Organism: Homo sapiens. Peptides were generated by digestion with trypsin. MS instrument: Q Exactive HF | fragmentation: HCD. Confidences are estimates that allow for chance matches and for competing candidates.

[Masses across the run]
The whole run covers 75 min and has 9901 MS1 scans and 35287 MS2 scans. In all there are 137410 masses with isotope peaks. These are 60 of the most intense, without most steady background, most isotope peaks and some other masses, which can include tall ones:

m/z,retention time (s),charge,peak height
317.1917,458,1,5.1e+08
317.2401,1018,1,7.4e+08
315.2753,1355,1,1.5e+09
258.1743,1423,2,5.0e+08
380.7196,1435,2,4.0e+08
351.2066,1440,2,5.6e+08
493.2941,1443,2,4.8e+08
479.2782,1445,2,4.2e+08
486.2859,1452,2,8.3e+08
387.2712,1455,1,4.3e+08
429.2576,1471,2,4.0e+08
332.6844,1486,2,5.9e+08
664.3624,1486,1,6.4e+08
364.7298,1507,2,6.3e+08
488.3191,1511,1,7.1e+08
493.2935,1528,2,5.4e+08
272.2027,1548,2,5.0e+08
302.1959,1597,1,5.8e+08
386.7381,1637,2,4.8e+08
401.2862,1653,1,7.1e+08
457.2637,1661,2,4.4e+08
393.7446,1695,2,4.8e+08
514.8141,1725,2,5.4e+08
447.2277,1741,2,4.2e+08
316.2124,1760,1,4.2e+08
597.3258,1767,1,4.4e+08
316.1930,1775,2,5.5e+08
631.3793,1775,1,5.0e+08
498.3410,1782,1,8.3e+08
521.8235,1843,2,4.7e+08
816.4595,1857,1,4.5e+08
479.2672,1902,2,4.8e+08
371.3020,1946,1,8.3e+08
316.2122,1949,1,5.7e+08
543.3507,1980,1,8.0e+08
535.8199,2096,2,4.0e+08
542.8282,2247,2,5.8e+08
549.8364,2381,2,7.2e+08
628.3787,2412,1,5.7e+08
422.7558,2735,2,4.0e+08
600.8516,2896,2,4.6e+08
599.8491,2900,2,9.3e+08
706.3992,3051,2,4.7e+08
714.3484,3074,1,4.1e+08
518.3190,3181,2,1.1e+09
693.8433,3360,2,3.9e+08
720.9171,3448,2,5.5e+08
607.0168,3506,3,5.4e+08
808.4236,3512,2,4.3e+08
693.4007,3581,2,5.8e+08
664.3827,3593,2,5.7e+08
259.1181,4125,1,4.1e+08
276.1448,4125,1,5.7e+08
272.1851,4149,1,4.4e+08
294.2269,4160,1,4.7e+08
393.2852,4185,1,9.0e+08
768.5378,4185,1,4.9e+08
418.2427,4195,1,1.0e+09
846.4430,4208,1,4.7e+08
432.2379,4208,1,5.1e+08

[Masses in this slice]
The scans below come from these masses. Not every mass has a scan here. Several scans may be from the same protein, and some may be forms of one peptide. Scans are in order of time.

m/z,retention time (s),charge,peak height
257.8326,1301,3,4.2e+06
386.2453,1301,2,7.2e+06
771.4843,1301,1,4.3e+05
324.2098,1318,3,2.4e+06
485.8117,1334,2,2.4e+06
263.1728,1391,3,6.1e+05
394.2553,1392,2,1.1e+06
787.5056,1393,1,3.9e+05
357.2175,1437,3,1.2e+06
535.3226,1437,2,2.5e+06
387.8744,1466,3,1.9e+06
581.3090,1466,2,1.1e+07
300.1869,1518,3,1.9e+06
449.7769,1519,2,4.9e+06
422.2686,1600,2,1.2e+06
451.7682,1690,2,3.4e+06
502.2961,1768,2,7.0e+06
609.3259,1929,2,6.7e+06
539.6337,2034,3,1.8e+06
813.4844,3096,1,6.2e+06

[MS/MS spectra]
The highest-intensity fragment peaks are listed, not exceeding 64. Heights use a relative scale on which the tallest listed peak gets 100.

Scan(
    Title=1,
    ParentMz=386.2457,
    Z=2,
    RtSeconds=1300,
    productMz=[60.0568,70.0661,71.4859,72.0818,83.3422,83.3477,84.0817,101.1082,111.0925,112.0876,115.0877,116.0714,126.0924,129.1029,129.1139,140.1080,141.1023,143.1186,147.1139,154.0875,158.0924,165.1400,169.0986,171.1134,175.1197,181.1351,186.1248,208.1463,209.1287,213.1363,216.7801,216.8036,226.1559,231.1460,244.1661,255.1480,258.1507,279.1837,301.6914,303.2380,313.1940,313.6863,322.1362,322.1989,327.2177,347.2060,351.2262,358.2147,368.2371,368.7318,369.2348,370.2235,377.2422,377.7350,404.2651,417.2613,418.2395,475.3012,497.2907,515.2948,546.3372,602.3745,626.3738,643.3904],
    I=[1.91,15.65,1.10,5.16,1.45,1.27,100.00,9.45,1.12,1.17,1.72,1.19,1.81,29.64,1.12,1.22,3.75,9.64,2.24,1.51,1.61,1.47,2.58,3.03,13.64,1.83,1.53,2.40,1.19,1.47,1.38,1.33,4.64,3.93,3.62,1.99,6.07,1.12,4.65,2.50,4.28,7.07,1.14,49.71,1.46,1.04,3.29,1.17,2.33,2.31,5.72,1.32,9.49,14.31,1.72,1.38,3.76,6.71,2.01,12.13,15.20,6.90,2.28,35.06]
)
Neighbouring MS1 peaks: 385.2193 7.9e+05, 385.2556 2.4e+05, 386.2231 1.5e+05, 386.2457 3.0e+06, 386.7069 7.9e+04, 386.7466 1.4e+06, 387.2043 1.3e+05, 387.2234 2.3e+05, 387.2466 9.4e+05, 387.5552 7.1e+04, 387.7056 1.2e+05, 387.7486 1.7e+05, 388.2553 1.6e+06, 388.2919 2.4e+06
Proposed sequence: KPAATRK, probability 0.95
Fragment ions: 70.07 P immonium; 84.08 K-NH3 immonium; 101.11 a1; 112.09 R-NH3 immonium; 129.10 y1-H2O; 129.11 R immonium; 141.10 int PA-CO; 147.11 y1; 169.10 int PA; 208.15 b2-H2O; 209.13 b2-NH3; 226.16 b2; 279.18 b3-H2O; 313.19 b6++; 313.69 y6-NH3++; 322.20 y6++; 377.24 parent-H2O++; 377.74 parent-NH3++; 404.27 y3; 475.30 y4; 546.34 y5; 643.39 y6

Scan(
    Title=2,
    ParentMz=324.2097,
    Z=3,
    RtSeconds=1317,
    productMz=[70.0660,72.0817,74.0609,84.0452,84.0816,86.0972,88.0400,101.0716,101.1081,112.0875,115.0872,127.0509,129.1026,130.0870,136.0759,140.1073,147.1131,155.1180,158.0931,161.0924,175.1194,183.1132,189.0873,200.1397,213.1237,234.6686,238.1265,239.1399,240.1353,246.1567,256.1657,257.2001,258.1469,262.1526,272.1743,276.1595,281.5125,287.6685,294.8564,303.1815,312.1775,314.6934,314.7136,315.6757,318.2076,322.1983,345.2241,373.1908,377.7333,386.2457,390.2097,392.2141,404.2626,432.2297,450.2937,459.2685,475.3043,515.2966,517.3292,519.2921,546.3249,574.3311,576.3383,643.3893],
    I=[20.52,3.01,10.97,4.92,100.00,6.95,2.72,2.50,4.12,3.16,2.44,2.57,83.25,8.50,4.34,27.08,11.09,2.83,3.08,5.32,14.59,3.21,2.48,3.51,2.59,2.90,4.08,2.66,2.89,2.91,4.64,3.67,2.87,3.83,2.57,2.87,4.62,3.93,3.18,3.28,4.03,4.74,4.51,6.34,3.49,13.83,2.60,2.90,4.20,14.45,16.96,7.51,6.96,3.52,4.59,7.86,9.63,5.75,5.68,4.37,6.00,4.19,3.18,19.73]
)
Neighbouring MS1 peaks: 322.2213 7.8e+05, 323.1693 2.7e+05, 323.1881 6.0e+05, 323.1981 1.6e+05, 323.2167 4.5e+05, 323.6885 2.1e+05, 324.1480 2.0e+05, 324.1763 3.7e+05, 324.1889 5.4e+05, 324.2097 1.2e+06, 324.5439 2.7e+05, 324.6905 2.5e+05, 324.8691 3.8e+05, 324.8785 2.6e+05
Relative to scan 1, this peptide measures about 199.13 Da heavier. Shared peaks include scan 1's y1, y3, y4, y6 and y6++.
Proposed sequence: AKKPAATRK, probability 0.99
Fragment ions: 70.07 P immonium; 74.06 y1++; 84.08 K-NH3 immonium; 101.11 K immonium; 112.09 R-NH3 immonium; 129.10 y1-H2O; 130.09 y1-NH3; 147.11 y1; 183.11 b2-NH3; 200.14 b2; 240.14 int PAA; 318.21 parent-H2O+++; 322.20 y6++; 377.73 y7-NH3++; 386.25 y7++; 404.26 y3; 450.29 y8++; 475.30 y4; 643.39 y6

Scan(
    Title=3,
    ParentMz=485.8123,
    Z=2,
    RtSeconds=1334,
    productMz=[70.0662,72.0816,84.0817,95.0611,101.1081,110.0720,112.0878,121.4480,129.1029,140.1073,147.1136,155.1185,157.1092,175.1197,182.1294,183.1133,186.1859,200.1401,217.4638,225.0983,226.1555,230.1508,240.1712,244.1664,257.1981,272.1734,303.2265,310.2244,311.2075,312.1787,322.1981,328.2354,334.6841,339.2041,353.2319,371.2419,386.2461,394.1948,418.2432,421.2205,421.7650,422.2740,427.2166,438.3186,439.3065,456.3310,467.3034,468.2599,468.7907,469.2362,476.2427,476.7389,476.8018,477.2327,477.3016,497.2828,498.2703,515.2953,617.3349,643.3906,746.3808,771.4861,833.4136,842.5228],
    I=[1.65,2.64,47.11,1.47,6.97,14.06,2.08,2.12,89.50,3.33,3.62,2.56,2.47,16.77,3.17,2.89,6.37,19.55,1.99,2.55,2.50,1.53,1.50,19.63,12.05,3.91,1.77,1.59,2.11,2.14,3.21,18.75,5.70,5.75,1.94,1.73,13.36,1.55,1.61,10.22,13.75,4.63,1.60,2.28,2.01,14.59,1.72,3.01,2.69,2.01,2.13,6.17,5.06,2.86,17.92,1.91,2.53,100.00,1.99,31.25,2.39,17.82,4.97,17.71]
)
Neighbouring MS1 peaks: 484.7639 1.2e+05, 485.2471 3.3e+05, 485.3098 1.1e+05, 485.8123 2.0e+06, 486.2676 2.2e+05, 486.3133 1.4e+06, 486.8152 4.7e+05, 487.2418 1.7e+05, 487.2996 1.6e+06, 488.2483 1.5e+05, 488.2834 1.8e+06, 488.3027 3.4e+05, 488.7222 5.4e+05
Proposed sequence: KAKKPAATR, probability 0.99
Fragment ions: 70.07 P immonium; 84.08 K-NH3 immonium; 101.11 a1; 112.09 R-NH3 immonium; 157.11 y1-H2O; 175.12 y1; 182.13 b2-H2O; 183.11 b2-NH3; 200.14 b2; 226.16 int KP; 257.20 int KK; 310.22 b3-H2O; 311.21 b3-NH3; 322.20 y6++; 328.24 b3; 386.25 y7++; 418.24 y4; 421.77 y8++; 438.32 b4-H2O; 439.31 b4-NH3; 456.33 b4; 477.30 parent-NH3++; 497.28 y5-H2O; 498.27 y5-NH3; 515.30 y5; 643.39 y6; 771.49 y7; 842.52 y8

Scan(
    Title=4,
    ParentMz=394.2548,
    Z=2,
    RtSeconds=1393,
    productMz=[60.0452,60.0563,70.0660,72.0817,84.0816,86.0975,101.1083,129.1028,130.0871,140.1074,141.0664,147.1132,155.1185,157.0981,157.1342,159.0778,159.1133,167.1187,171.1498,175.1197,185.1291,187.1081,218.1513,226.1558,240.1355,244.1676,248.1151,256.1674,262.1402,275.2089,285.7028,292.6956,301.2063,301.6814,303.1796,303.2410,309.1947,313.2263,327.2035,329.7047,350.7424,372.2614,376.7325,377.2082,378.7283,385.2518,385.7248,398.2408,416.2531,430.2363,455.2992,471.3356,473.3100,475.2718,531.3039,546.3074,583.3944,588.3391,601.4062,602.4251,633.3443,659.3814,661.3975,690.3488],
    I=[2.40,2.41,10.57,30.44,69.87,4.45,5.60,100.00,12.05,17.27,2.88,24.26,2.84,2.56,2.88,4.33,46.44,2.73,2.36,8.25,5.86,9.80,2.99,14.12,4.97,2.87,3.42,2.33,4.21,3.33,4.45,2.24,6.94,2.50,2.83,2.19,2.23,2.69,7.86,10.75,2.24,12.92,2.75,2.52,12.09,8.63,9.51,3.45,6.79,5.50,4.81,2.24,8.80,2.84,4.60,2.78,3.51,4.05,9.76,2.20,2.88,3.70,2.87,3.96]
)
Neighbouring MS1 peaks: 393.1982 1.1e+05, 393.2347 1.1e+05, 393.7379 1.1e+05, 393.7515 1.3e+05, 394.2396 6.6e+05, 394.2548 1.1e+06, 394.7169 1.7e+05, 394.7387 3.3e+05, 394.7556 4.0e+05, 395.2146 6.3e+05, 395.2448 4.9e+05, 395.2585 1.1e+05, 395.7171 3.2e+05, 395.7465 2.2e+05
Proposed sequence: SVKTPKK, probability 0.99
Fragment ions: 60.05 a1; 70.07 P immonium; 72.08 V immonium; 84.08 K-NH3 immonium; 101.11 K immonium; 129.10 y1-H2O; 130.09 y1-NH3; 147.11 y1; 159.11 a2; 187.11 b2; 275.21 y2; 292.70 y5-NH3++; 301.21 y5++; 309.19 int KTP-H2O; 327.20 int KTP; 350.74 y6++; 372.26 y3; 385.25 parent-H2O++; 398.24 b4-H2O; 416.25 b4; 455.30 y4-H2O; 473.31 y4; 583.39 y5-H2O; 601.41 y5

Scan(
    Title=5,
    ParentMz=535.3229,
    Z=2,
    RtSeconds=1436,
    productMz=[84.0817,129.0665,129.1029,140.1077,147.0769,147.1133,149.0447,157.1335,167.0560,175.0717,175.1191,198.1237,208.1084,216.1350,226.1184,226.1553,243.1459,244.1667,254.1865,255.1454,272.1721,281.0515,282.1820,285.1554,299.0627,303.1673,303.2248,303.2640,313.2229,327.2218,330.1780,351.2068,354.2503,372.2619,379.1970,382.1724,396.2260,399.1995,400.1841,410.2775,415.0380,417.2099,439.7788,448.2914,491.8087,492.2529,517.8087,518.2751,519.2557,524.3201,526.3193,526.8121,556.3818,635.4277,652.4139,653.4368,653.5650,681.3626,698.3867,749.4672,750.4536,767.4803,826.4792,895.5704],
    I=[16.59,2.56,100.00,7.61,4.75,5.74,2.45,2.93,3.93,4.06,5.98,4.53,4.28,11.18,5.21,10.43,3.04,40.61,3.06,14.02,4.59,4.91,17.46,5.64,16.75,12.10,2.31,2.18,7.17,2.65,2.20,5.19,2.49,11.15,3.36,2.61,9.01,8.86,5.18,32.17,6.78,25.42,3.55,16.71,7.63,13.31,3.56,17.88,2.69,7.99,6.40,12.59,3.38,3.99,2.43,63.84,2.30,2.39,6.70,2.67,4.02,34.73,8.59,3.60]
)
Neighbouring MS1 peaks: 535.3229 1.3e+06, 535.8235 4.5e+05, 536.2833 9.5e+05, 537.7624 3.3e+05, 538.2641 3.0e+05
Proposed sequence: SSKNPK(prop)KPK, probability 0.90
Fragment ions: 84.08 K-NH3 immonium; 129.10 y1-H2O; 147.08 a2; 147.11 y1; 175.07 b2; 198.12 int SK-H2O; 216.14 int SK; 226.16 y2-H2O; 243.15 int KN; 244.17 y2; 254.19 int PK(prop)-CO; 282.18 int PK(prop); 285.16 b3-H2O; 303.17 b3; 313.22 int K(prop)K; 327.22 y5++; 330.18 int SKN; 354.25 y3-H2O; 372.26 y3; 396.23 int NPK(prop); 399.20 b4-H2O; 400.18 b4-NH3; 410.28 int PK(prop)K; 417.21 b4; 439.78 y7-NH3++; 448.29 y7++; 491.81 y8++; 524.32 int KNPK(prop); 526.32 parent-H2O++; 526.81 parent-NH3++; 556.38 y4; 653.44 y5; 681.36 b6-NH3; 698.39 b6; 750.45 y6-NH3; 767.48 y6; 826.48 b7; 895.57 y7

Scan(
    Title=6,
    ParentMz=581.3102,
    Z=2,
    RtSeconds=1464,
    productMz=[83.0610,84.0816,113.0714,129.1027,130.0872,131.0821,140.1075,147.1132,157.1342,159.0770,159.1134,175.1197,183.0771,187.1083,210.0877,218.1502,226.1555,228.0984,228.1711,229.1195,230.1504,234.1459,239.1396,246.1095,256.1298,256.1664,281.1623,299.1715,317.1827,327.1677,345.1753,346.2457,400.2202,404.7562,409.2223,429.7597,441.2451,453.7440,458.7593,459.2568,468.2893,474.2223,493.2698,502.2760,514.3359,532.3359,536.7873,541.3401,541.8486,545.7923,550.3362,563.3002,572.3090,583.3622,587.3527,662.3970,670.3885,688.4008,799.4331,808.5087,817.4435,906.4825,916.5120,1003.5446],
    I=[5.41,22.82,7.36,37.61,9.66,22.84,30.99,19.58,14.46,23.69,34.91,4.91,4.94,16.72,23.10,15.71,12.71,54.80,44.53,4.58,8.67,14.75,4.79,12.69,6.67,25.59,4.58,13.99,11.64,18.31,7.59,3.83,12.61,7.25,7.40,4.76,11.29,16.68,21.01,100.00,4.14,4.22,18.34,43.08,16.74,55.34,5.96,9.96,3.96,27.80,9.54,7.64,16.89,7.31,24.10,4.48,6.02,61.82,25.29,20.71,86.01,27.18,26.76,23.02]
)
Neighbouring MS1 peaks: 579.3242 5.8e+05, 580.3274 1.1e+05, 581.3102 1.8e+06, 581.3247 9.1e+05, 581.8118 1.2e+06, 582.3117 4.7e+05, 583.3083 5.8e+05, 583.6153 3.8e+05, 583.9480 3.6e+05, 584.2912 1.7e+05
Proposed sequence: ASSVETKPGASK, probability 0.99
Fragment ions: 84.08 K-NH3 immonium; 129.10 y1-H2O; 130.09 y1-NH3; 131.08 a2; 147.11 y1; 159.08 b2; 159.11 int SV-CO; 187.11 int SV; 226.16 int KP; 228.10 b3-H2O; 229.12 int VE; 230.15 int TK; 234.15 y2; 246.11 b3; 317.18 a4; 327.17 b4-H2O; 345.18 b4; 400.22 y8-H2O++; 409.22 y8++; 441.25 y5-H2O; 458.76 y9++; 459.26 y5; 474.22 b5; 493.27 y10-H2O++; 502.28 y10++; 536.79 y11-H2O++; 545.79 y11++; 572.31 parent-H2O++; 587.35 y6; 670.39 y7-H2O; 688.40 y7; 799.43 y8-H2O; 817.44 y8; 916.51 y9; 1003.54 y10

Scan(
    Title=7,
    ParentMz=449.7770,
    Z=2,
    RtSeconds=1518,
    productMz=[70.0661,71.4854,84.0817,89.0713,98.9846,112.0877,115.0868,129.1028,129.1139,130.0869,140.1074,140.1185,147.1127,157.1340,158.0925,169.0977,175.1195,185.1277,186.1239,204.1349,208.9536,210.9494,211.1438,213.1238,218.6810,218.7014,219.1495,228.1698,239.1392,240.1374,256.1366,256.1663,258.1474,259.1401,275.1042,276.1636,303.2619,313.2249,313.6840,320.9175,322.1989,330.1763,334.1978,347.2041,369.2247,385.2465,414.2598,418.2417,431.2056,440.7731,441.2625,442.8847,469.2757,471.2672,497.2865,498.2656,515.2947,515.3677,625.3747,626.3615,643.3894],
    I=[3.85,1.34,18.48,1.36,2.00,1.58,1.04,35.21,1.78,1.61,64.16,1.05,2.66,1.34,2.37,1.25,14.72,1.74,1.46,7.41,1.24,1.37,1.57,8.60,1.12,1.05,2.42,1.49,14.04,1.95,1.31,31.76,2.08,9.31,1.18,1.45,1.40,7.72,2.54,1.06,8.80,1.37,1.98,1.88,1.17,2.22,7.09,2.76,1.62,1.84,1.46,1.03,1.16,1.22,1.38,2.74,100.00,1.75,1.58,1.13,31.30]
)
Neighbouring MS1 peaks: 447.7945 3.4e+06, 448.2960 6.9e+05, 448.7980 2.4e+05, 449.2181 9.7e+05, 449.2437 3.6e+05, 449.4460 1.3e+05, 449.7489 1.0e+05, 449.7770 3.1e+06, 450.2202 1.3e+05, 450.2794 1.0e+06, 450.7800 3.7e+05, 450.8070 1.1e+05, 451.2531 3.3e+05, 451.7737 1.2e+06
Compared with scan 3, the neutral mass is about 72.07 Da lighter. The peaks in common include scan 3's y1, y4, y5, y6 and y6++. Moved by the same mass: that scan's b3 to 256.17 (b2 here).
Proposed sequence: AK(prop)KPAATR, probability 0.90
Fragment ions: 70.07 P immonium; 84.08 K-NH3 immonium; 112.09 R-NH3 immonium; 129.11 R immonium; 158.09 y1-NH3; 169.10 int PA; 175.12 y1; 228.17 a2; 239.14 b2-NH3; 256.17 b2; 258.15 y5++; 259.14 y2-NH3; 276.16 y2; 313.22 int K(prop)K; 313.68 y6-NH3++; 322.20 y6++; 330.18 y3-NH3; 347.20 y3; 414.26 y7++; 418.24 y4; 440.77 parent-H2O++; 441.26 parent-NH3++; 497.29 y5-H2O; 498.27 y5-NH3; 515.29 y5; 625.37 y6-H2O; 626.36 y6-NH3; 643.39 y6

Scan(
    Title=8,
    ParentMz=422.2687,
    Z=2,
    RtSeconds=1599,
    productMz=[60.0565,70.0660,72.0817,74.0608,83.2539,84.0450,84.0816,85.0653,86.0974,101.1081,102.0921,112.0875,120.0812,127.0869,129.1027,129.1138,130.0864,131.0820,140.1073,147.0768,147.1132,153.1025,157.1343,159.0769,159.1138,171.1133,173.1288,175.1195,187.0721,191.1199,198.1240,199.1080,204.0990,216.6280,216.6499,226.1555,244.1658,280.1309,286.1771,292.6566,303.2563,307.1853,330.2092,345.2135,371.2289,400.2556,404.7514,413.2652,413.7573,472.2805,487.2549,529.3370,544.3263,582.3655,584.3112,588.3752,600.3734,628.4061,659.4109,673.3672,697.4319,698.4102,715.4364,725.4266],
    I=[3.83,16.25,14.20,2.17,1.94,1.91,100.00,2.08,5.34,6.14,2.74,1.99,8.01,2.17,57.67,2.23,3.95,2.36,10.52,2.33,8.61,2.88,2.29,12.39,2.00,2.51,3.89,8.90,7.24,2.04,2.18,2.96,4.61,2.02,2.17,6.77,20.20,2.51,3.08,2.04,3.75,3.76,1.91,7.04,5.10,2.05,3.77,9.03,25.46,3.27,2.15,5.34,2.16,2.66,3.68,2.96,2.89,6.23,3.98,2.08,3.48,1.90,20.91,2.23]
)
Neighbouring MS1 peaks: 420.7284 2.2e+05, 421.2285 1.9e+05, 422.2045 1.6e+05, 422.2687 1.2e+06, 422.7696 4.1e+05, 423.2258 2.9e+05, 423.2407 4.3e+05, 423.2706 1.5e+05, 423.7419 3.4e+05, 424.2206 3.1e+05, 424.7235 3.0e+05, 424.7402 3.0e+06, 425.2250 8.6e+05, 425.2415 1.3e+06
Proposed sequence: KSVK(prop)TPK, probability 0.90
Fragment ions: 70.07 P immonium; 72.08 V immonium; 74.06 T immonium; 84.08 K-NH3 immonium; 101.11 a1; 129.10 y1-H2O; 130.09 y1-NH3; 147.11 y1; 198.12 b2-H2O; 199.11 b2-NH3; 226.16 y2-H2O; 244.17 y2; 345.21 y3; 371.23 int SVK(prop); 413.27 parent-H2O++; 413.76 parent-NH3++; 472.28 int SVK(prop)T; 529.34 y4; 582.37 b5-H2O; 600.37 b5; 628.41 y5; 697.43 b6; 698.41 y6-NH3; 715.44 y6

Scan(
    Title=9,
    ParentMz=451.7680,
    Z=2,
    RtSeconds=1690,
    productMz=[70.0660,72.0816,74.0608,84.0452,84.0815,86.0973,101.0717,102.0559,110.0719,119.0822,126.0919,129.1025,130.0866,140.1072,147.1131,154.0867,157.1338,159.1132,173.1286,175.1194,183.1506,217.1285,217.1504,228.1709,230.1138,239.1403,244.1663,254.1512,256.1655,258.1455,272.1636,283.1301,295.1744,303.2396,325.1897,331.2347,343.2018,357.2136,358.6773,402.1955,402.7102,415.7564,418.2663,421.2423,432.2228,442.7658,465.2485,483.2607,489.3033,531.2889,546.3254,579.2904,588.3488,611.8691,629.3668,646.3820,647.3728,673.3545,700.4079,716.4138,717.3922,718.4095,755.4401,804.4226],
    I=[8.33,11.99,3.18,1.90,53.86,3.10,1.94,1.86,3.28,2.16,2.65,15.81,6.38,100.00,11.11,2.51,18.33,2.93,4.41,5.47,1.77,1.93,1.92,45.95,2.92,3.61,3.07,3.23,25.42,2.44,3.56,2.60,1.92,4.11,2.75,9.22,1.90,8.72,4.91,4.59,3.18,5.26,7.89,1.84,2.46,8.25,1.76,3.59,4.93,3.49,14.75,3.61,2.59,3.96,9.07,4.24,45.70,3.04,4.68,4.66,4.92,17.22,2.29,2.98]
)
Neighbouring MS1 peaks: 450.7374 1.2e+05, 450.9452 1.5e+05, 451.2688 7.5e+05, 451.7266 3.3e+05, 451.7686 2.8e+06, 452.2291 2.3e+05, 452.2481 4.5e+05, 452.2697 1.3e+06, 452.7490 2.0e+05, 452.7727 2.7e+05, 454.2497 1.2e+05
Proposed sequence: K(prop)ATGASK(prop)K, probability 0.90
Fragment ions: 74.06 T immonium; 84.08 K-NH3 immonium; 129.10 y1-H2O; 130.09 y1-NH3; 147.11 y1; 157.13 a1; 228.17 a2; 230.11 int ATG; 239.14 b2-NH3; 256.17 b2; 331.23 y2; 357.21 b3; 418.27 y3; 442.77 parent-H2O++; 489.30 y4; 546.33 y5; 629.37 y6-H2O; 647.37 y6; 718.41 y7

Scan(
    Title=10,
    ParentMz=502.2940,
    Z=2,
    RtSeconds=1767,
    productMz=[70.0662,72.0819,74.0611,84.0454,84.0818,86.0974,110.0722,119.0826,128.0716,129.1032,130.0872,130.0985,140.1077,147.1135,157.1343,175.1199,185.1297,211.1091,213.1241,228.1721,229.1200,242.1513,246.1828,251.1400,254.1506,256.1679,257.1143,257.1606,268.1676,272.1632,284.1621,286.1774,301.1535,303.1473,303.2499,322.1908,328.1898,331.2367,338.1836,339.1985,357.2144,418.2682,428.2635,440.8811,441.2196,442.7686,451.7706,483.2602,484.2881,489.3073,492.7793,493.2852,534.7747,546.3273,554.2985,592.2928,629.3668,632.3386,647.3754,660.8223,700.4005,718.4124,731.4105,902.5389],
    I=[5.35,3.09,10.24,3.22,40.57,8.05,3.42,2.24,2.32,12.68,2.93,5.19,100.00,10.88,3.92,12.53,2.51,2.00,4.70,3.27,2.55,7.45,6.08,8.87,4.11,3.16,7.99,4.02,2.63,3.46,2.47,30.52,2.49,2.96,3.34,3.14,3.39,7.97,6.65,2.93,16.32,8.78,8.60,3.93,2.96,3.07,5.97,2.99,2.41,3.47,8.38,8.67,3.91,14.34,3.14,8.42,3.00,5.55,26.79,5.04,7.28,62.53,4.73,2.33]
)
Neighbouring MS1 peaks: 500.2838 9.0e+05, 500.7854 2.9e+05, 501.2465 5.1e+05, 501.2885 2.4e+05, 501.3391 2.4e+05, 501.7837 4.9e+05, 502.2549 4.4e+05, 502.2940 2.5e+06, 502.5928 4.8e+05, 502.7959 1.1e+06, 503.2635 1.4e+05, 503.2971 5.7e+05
Relative to scan 9, the neutral mass is about 101.05 Da heavier. Recurring here: scan 9's y1, y2, y3, y4, y5, y6 and y7. Moved by the same mass: that scan's b2 to 357.21 (b3 here).
Proposed sequence: TK(prop)ATGASK(prop)K, probability 0.90
Fragment ions: 74.06 a1; 84.08 K-NH3 immonium; 129.10 y1-H2O; 130.09 y1-NH3; 147.11 y1; 268.17 b2-H2O; 286.18 b2; 301.15 int ATGA; 331.24 y2; 357.21 b3; 418.27 y3; 442.77 y8-H2O++; 451.77 y8++; 489.31 y4; 493.29 parent-H2O++; 546.33 y5; 629.37 y6-H2O; 647.38 y6; 700.40 y7-H2O; 718.41 y7; 902.54 y8

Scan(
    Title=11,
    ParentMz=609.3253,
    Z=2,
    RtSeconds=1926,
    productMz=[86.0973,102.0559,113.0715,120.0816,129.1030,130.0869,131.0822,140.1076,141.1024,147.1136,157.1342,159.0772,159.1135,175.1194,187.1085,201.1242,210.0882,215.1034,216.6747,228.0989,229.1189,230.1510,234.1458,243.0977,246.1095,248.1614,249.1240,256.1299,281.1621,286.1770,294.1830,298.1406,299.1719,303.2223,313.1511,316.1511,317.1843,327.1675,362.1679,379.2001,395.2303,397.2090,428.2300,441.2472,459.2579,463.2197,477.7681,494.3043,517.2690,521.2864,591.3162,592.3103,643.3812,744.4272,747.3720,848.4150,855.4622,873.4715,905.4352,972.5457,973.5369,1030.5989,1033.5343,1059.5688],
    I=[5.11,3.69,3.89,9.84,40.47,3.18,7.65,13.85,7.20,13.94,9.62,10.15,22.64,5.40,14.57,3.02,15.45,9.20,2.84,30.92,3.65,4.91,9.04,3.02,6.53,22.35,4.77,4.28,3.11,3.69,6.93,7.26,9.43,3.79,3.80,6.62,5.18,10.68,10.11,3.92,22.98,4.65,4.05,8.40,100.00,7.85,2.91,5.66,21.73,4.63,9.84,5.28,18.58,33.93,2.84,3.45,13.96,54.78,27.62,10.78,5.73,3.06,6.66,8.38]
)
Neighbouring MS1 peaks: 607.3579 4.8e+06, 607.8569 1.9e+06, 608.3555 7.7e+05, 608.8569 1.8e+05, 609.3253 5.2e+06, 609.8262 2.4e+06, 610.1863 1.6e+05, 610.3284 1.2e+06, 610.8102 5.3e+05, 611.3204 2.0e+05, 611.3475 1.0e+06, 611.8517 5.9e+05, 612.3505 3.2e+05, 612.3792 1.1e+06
Compared with scan 6, this peptide measures about 56.03 Da heavier. Recurring here: scan 6's b2, b3, y1, y2 and y5. Shifted by that mass: scan 6's y6 to 643.38, y7 to 744.43, y8 to 873.47, y9 to 972.55, y10 to 1059.57.
Proposed sequence: ASSVETK(prop)PGASK, probability 0.90
Fragment ions: 102.06 E immonium; 129.10 y1-H2O; 130.09 y1-NH3; 131.08 a2; 147.11 y1; 159.08 b2; 159.11 int SV-CO; 187.11 int SV; 201.12 int VE-CO; 228.10 b3-H2O; 229.12 int VE; 234.15 y2; 246.11 b3; 286.18 int TK(prop); 298.14 int SVE-H2O; 313.15 int PGAS; 316.15 int SVE; 327.17 b4-H2O; 428.23 y8-H2O++; 441.25 y5-H2O; 459.26 y5; 477.77 y9-H2O++; 521.29 y10-H2O++; 643.38 y6; 744.43 y7; 855.46 y8-H2O; 873.47 y8; 972.55 y9; 1059.57 y10

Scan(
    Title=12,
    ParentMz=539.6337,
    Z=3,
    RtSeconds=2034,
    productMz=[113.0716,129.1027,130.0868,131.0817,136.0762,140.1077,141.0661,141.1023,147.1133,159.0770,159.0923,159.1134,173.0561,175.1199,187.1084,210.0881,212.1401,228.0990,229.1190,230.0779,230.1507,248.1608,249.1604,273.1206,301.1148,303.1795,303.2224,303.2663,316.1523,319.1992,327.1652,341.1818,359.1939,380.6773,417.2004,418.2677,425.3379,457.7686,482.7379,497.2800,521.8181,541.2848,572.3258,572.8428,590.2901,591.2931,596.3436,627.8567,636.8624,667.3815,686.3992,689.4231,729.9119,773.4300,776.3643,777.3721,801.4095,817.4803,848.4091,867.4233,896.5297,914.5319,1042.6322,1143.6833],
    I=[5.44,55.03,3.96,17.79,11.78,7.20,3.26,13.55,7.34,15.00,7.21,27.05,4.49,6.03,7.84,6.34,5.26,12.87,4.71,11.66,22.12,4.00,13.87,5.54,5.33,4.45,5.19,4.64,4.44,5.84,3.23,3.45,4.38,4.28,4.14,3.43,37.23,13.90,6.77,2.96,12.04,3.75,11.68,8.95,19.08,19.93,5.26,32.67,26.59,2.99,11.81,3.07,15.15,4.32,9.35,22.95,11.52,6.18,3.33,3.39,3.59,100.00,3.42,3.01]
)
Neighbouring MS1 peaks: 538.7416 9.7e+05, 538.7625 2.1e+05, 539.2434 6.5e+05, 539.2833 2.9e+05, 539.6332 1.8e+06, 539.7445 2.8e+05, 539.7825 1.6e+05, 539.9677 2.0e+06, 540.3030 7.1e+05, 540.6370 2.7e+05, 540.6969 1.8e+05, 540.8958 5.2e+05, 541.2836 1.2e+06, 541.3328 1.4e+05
Compared with scan 11, the neutral mass is about 399.24 Da heavier. Recurring here: scan 11's b2 and y1. Moved by the same mass: that scan's y6 to 1042.63 (y10 here), y7 to 1143.68 (y11 here).
Proposed sequence: ASSVETKPGASK(prop)VATK, probability 0.75
Fragment ions: 129.10 y1-H2O; 130.09 y1-NH3; 131.08 a2; 141.07 b2-H2O; 147.11 y1; 159.08 b2; 159.11 int SV-CO; 187.11 int SV; 228.10 b3-H2O; 229.12 int VE; 230.15 y2-H2O; 248.16 y2; 316.15 int SVE; 319.20 y3; 327.17 b4-H2O; 341.18 int ETK-H2O; 359.19 int ETK; 417.20 int SVET; 418.27 y4; 457.77 y9++; 521.82 y10++; 596.34 int PGASK(prop)V; 627.86 y12-H2O++; 636.86 y12++; 686.40 y13++; 689.42 y6; 729.91 y14++; 773.43 y15++; 817.48 y8; 896.53 y9-H2O; 914.53 y9; 1042.63 y10; 1143.68 y11

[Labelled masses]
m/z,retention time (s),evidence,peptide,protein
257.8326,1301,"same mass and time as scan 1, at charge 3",KPAATRK,H1-1 (or a close relative)
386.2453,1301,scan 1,KPAATRK,H1-1 (or a close relative)
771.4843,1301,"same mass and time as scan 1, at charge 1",KPAATRK,H1-1 (or a close relative)
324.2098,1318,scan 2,AKKPAATRK,H1-1
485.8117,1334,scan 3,KAKKPAATR,H1-1
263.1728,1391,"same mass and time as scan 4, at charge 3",SVKTPKK,H1-1
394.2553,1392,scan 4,SVKTPKK,H1-1
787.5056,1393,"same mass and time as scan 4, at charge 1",SVKTPKK,H1-1
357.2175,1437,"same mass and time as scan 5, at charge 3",SSKNPK(prop)KPK,H1-1
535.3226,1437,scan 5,SSKNPK(prop)KPK,H1-1
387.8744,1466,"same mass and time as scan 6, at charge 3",ASSVETKPGASK,H1-1
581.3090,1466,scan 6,ASSVETKPGASK,H1-1
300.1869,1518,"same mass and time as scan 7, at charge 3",AK(prop)KPAATR,H1-1
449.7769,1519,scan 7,AK(prop)KPAATR,H1-1
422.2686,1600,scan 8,KSVK(prop)TPK,H1-1
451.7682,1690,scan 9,K(prop)ATGASK(prop)K,H1-1
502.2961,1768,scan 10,TK(prop)ATGASK(prop)K,H1-1
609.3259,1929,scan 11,ASSVETK(prop)PGASK,H1-1
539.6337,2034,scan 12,ASSVETKPGASK(prop)VATK (uncertain),"H1-1, if the peptide is right"
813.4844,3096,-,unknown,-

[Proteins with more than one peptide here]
- Scans 1, 2, 3, 4, 5, 6, 7, 8, 9, 10 and 11: 10 peptides of Histone H1.1 (H1-1, Q02539). These scans cover residues 114-125, 130-138 and 148-173 of its 215 residues. 1 of the peptides could also come from a close relative. Scan 12 may belong here too.